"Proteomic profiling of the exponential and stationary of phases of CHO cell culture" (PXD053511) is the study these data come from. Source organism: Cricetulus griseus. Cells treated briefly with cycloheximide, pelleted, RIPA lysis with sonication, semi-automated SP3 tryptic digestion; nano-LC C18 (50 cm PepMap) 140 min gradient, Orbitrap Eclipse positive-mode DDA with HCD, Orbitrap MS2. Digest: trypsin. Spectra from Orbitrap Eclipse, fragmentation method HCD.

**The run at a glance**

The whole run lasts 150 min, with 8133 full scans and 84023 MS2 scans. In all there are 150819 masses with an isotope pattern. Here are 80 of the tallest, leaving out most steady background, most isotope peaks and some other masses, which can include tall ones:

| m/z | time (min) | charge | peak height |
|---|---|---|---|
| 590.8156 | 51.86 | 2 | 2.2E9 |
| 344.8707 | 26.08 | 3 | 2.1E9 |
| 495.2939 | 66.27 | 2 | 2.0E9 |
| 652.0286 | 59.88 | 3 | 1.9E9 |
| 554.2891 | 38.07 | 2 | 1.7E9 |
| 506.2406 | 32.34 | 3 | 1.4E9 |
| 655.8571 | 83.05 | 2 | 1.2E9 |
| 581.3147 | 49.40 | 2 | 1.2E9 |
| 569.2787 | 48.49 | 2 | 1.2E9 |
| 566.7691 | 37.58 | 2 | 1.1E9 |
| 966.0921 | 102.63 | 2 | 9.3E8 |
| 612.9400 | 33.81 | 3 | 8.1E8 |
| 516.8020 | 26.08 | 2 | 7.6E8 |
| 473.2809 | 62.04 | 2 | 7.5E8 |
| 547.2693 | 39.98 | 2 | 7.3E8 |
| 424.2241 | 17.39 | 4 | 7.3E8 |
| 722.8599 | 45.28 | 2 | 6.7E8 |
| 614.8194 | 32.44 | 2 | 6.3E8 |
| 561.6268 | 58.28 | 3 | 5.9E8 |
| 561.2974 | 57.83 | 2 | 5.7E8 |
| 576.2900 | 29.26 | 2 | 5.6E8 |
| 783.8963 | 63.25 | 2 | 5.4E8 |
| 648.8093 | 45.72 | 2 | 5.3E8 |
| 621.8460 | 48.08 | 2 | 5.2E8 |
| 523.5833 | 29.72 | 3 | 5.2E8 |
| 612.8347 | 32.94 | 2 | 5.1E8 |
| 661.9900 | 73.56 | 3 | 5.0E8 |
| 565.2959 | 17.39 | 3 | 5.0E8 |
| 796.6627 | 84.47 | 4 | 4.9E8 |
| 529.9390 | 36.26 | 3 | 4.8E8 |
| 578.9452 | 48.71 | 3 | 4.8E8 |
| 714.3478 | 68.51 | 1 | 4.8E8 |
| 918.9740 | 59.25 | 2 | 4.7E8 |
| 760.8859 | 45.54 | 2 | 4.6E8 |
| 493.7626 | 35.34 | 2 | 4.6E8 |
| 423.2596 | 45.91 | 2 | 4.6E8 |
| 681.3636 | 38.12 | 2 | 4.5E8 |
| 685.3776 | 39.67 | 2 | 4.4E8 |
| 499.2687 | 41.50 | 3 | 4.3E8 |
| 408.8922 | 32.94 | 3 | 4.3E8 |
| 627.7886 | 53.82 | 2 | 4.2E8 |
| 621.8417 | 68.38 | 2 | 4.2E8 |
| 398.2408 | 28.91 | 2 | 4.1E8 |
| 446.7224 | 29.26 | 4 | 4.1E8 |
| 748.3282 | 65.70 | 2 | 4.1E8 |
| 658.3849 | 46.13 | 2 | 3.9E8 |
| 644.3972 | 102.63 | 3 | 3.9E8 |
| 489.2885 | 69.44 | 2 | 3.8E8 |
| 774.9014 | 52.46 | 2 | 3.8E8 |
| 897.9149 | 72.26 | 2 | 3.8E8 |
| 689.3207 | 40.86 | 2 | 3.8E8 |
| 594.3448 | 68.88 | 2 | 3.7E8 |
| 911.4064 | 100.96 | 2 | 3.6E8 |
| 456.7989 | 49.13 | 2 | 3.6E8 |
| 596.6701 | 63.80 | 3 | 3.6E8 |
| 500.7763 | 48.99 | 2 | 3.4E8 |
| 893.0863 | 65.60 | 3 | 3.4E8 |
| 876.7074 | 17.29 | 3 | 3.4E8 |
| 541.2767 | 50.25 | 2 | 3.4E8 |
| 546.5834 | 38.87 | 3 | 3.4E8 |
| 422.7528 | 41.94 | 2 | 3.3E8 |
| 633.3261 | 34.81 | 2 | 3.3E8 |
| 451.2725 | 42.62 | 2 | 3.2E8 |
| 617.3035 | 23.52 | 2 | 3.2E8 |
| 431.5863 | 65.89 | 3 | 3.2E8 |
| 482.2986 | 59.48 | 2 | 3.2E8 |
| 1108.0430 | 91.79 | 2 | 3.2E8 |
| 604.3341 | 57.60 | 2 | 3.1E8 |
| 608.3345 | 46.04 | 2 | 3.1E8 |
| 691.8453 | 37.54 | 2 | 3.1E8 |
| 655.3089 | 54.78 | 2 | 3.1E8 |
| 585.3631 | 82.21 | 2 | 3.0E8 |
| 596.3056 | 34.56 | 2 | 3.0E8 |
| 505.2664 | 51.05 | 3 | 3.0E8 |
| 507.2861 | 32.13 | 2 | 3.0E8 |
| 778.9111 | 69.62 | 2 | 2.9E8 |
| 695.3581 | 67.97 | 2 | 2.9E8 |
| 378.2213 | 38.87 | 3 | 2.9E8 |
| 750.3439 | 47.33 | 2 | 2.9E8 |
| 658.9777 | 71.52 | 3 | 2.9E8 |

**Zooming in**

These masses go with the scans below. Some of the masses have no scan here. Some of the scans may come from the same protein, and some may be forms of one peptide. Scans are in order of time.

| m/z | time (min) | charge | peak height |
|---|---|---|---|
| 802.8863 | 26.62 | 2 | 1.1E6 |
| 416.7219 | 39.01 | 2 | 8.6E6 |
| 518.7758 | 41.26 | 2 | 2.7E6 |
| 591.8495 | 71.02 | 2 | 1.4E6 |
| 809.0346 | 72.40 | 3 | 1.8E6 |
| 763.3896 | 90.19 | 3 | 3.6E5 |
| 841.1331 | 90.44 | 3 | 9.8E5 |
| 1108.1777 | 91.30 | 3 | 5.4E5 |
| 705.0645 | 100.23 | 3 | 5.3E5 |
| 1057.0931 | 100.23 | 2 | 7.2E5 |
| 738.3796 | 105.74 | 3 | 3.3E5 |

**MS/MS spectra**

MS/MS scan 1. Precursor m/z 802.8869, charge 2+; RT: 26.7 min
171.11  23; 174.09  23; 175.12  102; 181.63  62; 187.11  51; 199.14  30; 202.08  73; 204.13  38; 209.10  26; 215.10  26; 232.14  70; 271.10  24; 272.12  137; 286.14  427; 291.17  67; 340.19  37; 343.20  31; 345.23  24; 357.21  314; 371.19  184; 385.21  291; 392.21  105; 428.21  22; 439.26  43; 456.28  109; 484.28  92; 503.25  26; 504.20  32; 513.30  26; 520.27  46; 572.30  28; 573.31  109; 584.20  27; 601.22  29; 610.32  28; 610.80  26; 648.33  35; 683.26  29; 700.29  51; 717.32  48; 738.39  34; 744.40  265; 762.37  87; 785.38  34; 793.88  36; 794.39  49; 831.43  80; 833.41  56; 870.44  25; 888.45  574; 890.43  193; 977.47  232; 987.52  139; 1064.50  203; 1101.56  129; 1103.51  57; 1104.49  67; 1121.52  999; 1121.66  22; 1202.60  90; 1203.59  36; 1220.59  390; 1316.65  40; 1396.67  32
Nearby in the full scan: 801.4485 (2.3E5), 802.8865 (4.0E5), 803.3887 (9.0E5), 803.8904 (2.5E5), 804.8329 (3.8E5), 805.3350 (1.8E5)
Peaks accounted for: y9 = 888.45, y7 = 744.40, y10 = 987.52, internal SPS = 272.12, y11 = 1101.56, y1 = 175.12, y12 = 1202.60, y8 = 831.43, b2 = 202.08, y2 = 232.14, b7-NH3 = 700.29, prec-H2O^2 13C = 794.39, b7 = 717.32, y13 = 1316.65, prec-H2O^2 = 793.88, b5 = 504.20, b6-NH3 = 601.22, y9-H2O = 870.44, y3 = 345.23, b3-H2O = 271.10, a2 = 174.09
Peptide candidates:
* NSSNTNVGSPSNTIGR: very high, 99%
From: CLIP-associating protein 1 (A0A8C2LVA9)
Probably mixed in: IGDVVGSSGANQQTSGK, 2+, precursor 802.90. Ions: b2 = 171.11, y2 = 204.13, b3 = 286.14, y3 = 291.17, b4 = 385.21, y4 = 392.21, b5 = 484.28, y5 = 520.27, y6 = 648.33, y7 = 762.37, y8 = 833.41, y9 = 890.43, y10 = 977.47, y11 = 1064.50, y12 = 1121.52, y13 = 1220.59

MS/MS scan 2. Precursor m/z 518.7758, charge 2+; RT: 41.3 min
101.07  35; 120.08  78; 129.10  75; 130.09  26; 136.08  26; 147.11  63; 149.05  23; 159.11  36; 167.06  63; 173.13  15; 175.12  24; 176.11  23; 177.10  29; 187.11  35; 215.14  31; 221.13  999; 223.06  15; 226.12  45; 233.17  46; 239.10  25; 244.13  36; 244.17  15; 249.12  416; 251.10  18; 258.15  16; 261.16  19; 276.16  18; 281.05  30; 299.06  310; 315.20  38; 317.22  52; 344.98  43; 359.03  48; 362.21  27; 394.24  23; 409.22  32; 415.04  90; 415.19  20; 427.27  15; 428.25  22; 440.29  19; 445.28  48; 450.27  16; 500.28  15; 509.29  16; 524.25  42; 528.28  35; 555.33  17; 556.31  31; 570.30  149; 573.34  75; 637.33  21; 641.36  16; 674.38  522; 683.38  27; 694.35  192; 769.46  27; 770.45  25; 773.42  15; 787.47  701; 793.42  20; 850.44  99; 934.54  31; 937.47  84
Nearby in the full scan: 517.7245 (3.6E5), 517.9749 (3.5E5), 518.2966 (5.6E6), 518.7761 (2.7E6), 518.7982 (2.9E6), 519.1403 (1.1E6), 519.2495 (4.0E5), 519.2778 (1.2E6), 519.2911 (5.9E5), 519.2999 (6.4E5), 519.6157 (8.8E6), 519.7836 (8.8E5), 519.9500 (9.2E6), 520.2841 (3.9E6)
Peaks accounted for: y6 = 694.35, y8 = 850.44, y9 = 937.47, b3-H2O = 226.12, y4 = 524.25, b3 = 244.13, a2 = 159.11, b2 = 187.11, y3 = 409.22, imm. Y = 136.08, y1 = 175.12, y5 = 637.33, y7 = 793.42
Peptide candidates:
* VSGVGIDYAR: high, 90%
From: Thrombospondin-3 (Thbs3, G3HC49)
Probably mixed in: TFITQQGIK, 2+, precursor 518.30. Ions: y1 = 147.11, b2 = 249.12, y3 = 317.22, b3 = 362.21, y4 = 445.28, y5 = 573.34, y6 = 674.38, y7 = 787.47, y8 = 934.54

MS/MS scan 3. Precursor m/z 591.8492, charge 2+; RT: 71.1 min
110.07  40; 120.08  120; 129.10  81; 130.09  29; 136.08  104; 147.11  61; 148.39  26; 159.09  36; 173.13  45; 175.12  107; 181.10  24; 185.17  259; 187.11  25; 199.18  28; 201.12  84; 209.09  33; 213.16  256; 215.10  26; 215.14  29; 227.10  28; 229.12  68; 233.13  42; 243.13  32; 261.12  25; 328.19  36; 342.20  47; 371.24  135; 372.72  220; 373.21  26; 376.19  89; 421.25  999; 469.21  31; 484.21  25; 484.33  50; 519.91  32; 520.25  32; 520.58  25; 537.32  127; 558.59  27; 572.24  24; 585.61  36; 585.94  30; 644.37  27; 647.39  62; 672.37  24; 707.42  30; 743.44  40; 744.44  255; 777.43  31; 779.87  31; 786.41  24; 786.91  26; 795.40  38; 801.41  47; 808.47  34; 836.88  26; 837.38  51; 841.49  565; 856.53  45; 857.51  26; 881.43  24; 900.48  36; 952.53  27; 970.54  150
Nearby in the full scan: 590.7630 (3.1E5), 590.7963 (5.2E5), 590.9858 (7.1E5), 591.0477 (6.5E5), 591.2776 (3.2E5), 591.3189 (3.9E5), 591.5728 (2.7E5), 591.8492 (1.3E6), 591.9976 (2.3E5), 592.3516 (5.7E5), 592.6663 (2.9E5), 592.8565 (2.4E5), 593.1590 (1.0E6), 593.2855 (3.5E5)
Peaks accounted for: y7^2 = 421.25, y7 = 841.49, a2 = 185.17, b2 = 213.16, y6 = 744.44, y6^2 = 372.72, y8 = 970.54, y3 = 371.24, y1 = 175.12, imm. Y = 136.08, y5 = 647.39, y4 = 484.33, b3 = 342.20, internal PY-CO = 233.13, internal EP-H2O = 209.09, internal LE = 243.13, internal LE-CO = 215.14, internal EP = 227.10, y8-H2O = 952.53, internal PY = 261.12
Peptide candidates:
* VLEPPYLPVR: very high, 99%
From: protein-lysine 6-oxidase (Loxl1, A0A8C2MFG0)
Probably mixed in: KSQASGIEVIQLFPEK, 3+, precursor 592.00. Ions: y1 = 147.11, y3 = 373.21, b7 = 672.37, b8 = 801.41, b9 = 900.48

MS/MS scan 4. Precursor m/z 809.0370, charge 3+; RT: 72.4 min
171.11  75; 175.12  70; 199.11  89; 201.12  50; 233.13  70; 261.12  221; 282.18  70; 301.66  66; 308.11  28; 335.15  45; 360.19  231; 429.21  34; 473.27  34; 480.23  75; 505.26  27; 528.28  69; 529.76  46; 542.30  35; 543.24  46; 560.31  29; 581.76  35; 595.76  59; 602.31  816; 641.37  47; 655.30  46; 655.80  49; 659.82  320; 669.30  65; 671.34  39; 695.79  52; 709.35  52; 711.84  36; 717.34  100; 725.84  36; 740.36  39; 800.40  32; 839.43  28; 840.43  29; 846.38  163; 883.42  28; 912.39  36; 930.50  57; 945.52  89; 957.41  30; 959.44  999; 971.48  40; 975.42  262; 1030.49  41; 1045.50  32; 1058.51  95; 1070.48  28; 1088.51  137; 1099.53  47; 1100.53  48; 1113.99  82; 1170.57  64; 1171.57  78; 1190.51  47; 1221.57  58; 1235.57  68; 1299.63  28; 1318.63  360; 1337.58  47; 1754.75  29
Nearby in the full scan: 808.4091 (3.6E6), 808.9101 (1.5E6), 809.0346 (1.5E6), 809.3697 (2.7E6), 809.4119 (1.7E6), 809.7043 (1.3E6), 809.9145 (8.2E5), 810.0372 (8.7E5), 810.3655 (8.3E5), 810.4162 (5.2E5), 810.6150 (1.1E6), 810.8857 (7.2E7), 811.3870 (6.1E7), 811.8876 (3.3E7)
Peaks accounted for: y5 = 602.31, y8 = 975.42, y7 = 846.38, y9 = 1088.51, y6 = 717.34, b2 = 199.11, y19^2 = 1113.99, a2 = 171.11, y1 = 175.12, y10 = 1235.57, y5^2 = 301.66, b12^2 = 669.30, b11^2 = 595.76, b11 = 1190.51, b12 = 1337.58, b6 = 543.24, y2 = 335.15, b10 = 1030.49, b7 = 671.34, b13^2 = 725.84, b16^2 = 912.39, y8-H2O = 957.41, y14 = 1754.75, internal FC(cam) = 308.11, y18^2 = 1070.48, b9 = 883.42, y4 = 505.26
Peptide candidates:
* TPSGAEKPDFC(cam)FLEEDPGIC(cam)R: very high, 99%
From: Calcitonin gene-related peptide type 1 receptor (I79_013440, G3HRJ5)
Probably mixed in: LSVPYVPQVTDEDR, 2+, precursor 809.41. Ions: b2 = 201.12, b5 = 560.31, y8 = 959.44, y9 = 1058.51, y10 = 1221.57, y11 = 1318.63

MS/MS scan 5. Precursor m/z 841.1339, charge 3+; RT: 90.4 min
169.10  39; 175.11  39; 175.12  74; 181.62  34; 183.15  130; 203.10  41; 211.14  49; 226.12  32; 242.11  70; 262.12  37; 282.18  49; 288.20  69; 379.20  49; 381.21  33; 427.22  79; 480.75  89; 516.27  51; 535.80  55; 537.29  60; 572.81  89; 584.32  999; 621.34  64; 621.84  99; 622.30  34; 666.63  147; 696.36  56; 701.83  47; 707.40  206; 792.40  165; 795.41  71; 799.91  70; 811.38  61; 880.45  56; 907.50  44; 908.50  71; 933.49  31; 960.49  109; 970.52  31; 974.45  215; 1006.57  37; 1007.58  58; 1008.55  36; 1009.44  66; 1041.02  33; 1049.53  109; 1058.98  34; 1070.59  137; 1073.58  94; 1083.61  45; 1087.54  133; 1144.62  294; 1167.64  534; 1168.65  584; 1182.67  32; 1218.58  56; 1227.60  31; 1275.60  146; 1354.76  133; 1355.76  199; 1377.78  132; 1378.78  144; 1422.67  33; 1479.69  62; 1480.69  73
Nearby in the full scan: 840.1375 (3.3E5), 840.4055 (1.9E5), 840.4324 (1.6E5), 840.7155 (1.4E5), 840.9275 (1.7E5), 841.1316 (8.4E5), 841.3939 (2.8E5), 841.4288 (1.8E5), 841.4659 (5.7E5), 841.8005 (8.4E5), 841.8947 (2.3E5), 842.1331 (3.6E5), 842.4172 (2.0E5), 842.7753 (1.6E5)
Peaks accounted for: y11^2 = 584.32, y11 13C = 1168.65, y11 = 1167.64, b12 = 1144.62, b14 13C = 1355.76, b8 = 792.40, y13 13C = 1378.78, y10 = 1070.59, b14 = 1354.76, y13 = 1377.78, internal LP-CO = 183.15, b10 = 960.49, b11 = 1073.58, b10^2 = 480.75, b12^2 = 572.81, y1 = 175.12, y2 = 288.20, b13^2 = 621.34, b11^2 = 537.29, y10^2 = 535.80, internal LP = 211.14, internal LPA = 282.18, internal PA = 169.10, b6 = 622.30
Peptide candidates:
* LGDQHAGLPALAPIPPAEVSGLEIR: high, 90%
From: Thrombospondin-3 (Thbs3, G3HC49)
Probably mixed in: TTGFGMIYDSLDYAK, 2+, precursor 841.40. Ions: b2 = 203.10, y3 = 381.21, y6 = 696.36, y7 = 811.38, y8 = 974.45, y9 = 1087.54, y10 = 1218.58, y11 = 1275.60, y12 = 1422.67, y13 = 1479.69

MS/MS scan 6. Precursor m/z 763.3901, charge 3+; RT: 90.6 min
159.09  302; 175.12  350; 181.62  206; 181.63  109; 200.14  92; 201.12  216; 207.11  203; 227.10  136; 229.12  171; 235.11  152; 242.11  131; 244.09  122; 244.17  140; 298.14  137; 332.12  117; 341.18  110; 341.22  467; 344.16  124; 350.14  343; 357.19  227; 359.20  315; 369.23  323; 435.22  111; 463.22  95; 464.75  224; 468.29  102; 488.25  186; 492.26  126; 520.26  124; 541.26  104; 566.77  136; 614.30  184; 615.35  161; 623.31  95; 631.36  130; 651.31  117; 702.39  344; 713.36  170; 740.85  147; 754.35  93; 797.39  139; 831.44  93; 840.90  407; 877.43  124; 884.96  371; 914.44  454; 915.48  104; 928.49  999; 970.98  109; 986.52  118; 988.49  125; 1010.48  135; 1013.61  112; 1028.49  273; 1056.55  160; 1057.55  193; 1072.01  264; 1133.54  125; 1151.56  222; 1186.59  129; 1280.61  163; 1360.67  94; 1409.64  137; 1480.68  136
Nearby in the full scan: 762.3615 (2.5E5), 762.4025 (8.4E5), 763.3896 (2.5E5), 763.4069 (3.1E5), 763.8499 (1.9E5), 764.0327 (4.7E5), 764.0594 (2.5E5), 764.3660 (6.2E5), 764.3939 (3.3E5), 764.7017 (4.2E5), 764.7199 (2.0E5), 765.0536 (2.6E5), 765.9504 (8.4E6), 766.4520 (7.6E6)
Peaks accounted for: y8 = 928.49, y16^2 = 884.96, y1 = 175.12, y6 = 702.39, y3 = 369.23, imm. W = 159.09, b3 = 357.19, y8^2 = 464.75, y9 13C = 1057.55, internal PPYAAN = 614.30, y9 = 1056.55, internal PEA = 298.14, y5 = 631.36, a4 = 492.26, b10 = 1133.54, b4 = 520.26, b7 = 877.43, y4 = 468.29, b12 = 1360.67, y7 = 831.44
Peptide candidates:
* LGWYPPYAANVQPEAYVPPR: very high, 99%
From: protein-lysine 6-oxidase (Loxl1, A0A8C2MFG0)
Probably mixed in: FSDLFSLAEEYEDSSTKPPK, 3+, precursor 764.03. Ions: b2 = 235.11, y2 = 244.17, y3 = 341.22, b3 = 350.14, b4 = 463.22, y9 = 988.49, b9 = 1010.48, y10 = 1151.56, y11 = 1280.61, y12 = 1409.64, y13 = 1480.68

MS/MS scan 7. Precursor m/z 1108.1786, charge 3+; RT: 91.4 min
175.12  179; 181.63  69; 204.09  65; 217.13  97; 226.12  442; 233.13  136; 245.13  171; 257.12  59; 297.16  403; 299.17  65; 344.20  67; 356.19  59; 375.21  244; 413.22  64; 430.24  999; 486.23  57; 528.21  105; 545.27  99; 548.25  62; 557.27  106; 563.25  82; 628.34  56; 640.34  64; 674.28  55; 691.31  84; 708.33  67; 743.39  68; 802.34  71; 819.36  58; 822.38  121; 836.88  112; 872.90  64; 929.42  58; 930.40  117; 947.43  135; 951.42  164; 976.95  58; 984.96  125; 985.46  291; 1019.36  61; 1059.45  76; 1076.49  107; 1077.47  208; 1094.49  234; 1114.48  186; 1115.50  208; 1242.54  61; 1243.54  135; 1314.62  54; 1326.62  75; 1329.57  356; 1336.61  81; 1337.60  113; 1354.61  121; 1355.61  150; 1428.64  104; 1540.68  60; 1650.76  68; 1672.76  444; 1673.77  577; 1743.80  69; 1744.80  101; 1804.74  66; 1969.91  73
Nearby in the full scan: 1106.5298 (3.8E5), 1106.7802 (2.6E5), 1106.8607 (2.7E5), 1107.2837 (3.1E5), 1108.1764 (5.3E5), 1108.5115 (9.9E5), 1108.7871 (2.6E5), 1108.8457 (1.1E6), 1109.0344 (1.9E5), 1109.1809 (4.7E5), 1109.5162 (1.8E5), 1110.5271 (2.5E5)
Peaks accounted for: y4 = 430.24, y14 13C = 1673.77, y14 = 1672.76, b2 = 226.12, internal PQA = 297.16, y11 = 1329.57, y17^2 13C = 985.46, b9 = 1094.49, b9-NH3 = 1077.47, y9 = 1114.48, y1 = 175.12, y2-NH3 = 245.13, y8 = 951.42, b11 13C = 1355.61, b8 = 947.43, y17^2 = 984.96, b11 = 1354.61, y7 = 822.38, b8-NH3 = 930.40, b11-H2O 13C = 1337.60, y14^2 = 836.88, b9-H2O = 1076.49, internal PYPQA = 557.27, y12 = 1428.64, y15 13C = 1744.80, y5 = 545.27, b6 = 691.31, b5 = 563.25, b11-H2O = 1336.61, a11 = 1326.62, b7-NH3 = 802.34, y15 = 1743.80, b14 = 1650.76, y6 = 708.33, internal PFV = 344.20, y4-NH3 = 413.22, internal PQAPFV = 640.34, internal YQQQ = 548.25, y10 = 1242.54, internal QQ = 257.12, b7 = 819.36, b8-H2O = 929.42, internal PYPQ = 486.23, b6-NH3 = 674.28
Peptide candidates:
* QPSSYQQQFPYPQAPFVSQYENYDPASR: very high, 99%
From: protein-lysine 6-oxidase (Loxl1, A0A8C2MFG0)

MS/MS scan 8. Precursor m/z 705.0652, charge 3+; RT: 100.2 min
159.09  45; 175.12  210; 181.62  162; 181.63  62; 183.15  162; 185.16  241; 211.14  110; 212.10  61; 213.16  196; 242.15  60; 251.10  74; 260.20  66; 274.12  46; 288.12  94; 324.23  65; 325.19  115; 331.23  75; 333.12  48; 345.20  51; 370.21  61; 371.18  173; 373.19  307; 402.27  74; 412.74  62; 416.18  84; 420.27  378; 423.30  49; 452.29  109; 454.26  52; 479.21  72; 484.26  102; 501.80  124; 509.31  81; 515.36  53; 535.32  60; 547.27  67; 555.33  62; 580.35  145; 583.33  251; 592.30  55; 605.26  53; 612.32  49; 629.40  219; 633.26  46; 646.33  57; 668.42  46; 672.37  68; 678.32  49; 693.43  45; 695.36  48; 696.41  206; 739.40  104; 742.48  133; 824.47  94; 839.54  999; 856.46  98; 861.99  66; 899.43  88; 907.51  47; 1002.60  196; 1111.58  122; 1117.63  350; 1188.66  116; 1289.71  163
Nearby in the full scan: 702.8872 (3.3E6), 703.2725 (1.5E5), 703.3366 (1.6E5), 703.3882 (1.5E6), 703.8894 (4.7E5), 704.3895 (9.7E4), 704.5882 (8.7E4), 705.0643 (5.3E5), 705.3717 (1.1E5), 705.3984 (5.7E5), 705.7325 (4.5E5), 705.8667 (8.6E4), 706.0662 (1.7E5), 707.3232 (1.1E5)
Peaks accounted for: y8 = 839.54, y8^2 = 420.27, y10 = 1117.63, b3 = 373.19, b5 = 583.33, a2 = 185.16, y6 = 629.40, b6 = 696.41, y9 = 1002.60, b2 = 213.16, internal LC(cam)P = 371.18, y12 = 1289.71, internal PI-CO = 183.15, internal PINLAA = 580.35, y7 = 742.48, y9^2 = 501.80, b10 = 1111.58, y11 = 1188.66, internal PIN = 325.19, internal PI = 211.14, internal PIIQ = 452.29, internal LC(cam)PI = 484.26, internal TAD = 288.12, b7 = 824.47, internal QTAD = 416.18, internal PINLA = 509.31, y3 = 331.23, y4 = 402.27, y2 = 260.20, y16-H2O^2 = 861.99, internal PII = 324.23, a5 = 555.33, internal NLAA = 370.21, internal IQ = 242.15, y5 = 515.36, a3 = 345.20, b8-H2O = 907.51, internal LC(cam) = 274.12, a6 = 668.42
Peptide candidates:
* VLC(cam)PIIQTADYPINLAAIK: very high, 99%
From: CLIP-associating protein 1 (A0A8C2LVA9)

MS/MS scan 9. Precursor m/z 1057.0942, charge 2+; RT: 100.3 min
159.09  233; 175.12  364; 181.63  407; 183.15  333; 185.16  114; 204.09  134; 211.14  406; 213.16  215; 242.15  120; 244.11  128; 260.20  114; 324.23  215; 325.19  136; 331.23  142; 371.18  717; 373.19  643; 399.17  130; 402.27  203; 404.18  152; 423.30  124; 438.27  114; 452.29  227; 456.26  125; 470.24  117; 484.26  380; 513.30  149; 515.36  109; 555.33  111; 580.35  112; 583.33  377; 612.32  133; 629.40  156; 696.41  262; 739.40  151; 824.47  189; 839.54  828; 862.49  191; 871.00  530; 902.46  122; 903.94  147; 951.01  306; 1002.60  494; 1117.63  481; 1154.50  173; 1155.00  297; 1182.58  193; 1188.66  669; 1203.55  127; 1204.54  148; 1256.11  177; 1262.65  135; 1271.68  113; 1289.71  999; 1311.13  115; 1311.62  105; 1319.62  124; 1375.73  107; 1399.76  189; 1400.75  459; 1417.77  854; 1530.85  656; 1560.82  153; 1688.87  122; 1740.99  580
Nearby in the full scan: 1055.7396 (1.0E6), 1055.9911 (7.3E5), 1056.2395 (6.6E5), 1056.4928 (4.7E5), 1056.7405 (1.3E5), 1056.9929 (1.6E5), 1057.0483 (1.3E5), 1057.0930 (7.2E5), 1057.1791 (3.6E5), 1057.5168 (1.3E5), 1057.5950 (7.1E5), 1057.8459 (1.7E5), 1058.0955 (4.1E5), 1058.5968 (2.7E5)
Same neutral mass as scan 8, at another charge and at about the same time. Recurring here: that scan's y4, y5, y6, y8, y9, y10, y11 and y12.
Peaks accounted for: y12 = 1289.71, y13 = 1417.77, y8 = 839.54, internal LC(cam)P = 371.18, y11 = 1188.66, y14 = 1530.85, b3 = 373.19, y16 = 1740.99, y16^2 = 871.00, y9 = 1002.60, y10 = 1117.63, y13-NH3 = 1400.75, internal PI = 211.14, internal LC(cam)PI = 484.26, b5 = 583.33, internal PI-CO = 183.15, y17^2 = 951.01, b6 = 696.41, internal PIIQ = 452.29, internal PII = 324.23, b2 = 213.16, y4 = 402.27, y16-NH3^2 = 862.49, y13-H2O = 1399.76, b7 = 824.47, y6 = 629.40, y3 = 331.23, internal PIN = 325.19, internal IQ = 242.15, b4 = 470.24, internal PINL = 438.27, y2 = 260.20, a2 = 185.16, internal PINLAA = 580.35, a5 = 555.33, y5 = 515.36
Peptide candidates:
* VLC(cam)PIIQTADYPINLAAIK: very high, 99%
From: CLIP-associating protein 1 (A0A8C2LVA9)

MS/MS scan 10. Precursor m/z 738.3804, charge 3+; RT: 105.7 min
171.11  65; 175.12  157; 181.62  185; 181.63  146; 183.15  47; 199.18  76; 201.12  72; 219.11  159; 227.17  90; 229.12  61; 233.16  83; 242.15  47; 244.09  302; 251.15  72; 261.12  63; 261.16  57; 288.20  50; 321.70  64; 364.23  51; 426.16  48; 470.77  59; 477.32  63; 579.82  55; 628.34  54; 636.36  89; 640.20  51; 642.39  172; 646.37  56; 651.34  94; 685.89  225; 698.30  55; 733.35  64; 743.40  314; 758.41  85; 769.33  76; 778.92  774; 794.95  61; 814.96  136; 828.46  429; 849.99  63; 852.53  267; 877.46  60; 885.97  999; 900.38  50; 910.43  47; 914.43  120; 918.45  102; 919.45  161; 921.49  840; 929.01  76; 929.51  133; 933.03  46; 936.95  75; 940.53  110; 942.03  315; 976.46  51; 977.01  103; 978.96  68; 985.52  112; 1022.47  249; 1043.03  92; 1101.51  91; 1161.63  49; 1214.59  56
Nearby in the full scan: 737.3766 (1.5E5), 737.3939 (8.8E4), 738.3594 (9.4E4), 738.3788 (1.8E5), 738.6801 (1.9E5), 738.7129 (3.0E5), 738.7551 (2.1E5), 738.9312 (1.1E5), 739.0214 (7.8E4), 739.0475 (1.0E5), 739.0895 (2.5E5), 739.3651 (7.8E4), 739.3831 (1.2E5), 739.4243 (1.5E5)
Peaks accounted for: y16^2 = 885.97, y17^2 = 921.49, y14^2 = 778.92, y15^2 = 828.46, y13^2 = 743.40, b3 = 244.09, y12^2 = 685.89, y1 = 175.12, y7 = 929.51, y18^2 = 985.52, y18-NH3^2 = 977.01, y19^2 = 1043.03, y11^2 = 636.36, internal VA = 171.11, y16-NH3^2 = 877.46, y10^2 = 579.82, b5-NH3 = 426.16
Peptide candidates:
* GADQADVADVLGTALEELNRR: very high, 99%
From: Hexosyltransferase (A0A8C2MVL3)

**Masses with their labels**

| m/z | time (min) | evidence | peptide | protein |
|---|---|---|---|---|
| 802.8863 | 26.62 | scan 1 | NSSNTNVGSPSNTIGR | CLIP-associating protein 1 (A0A8C2LVA9) |
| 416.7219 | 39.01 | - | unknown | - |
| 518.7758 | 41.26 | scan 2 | VSGVGIDYAR | Thbs3 |
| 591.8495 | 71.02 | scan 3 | VLEPPYLPVR | Loxl1 |
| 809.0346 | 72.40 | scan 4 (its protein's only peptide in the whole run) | TPSGAEKPDFC(cam)FLEEDPGIC(cam)R | Calcitonin gene-related peptide type 1 receptor (G3HRJ5) (rests on one peptide) |
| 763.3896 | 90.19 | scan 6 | LGWYPPYAANVQPEAYVPPR | Loxl1 |
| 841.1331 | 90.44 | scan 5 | LGDQHAGLPALAPIPPAEVSGLEIR | Thbs3 |
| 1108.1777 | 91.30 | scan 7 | QPSSYQQQFPYPQAPFVSQYENYDPASR | Loxl1 |
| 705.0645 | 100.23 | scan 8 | VLC(cam)PIIQTADYPINLAAIK | CLIP-associating protein 1 (A0A8C2LVA9) |
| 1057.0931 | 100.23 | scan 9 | VLC(cam)PIIQTADYPINLAAIK | CLIP-associating protein 1 (A0A8C2LVA9) |
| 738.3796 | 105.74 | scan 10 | GADQADVADVLGTALEELNRR | Hexosyltransferase (A0A8C2MVL3) |

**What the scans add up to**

- Scans 1, 8 and 9: 2 peptides of CLIP-associating protein 1 (A0A8C2LVA9). These scans cover residues 1100-1115 and 1443-1461 of its 1555 residues.
- Scans 2 and 5: 2 peptides of Thrombospondin-3 (Thbs3, G3HC49). These scans cover residues 147-171 and 353-362 of its 956 residues.
- Scans 3, 6 and 7: 3 peptides of protein-lysine 6-oxidase (Loxl1, A0A8C2MFG0). These scans cover residues 170-197, 329-348 and 358-367 of its 606 residues.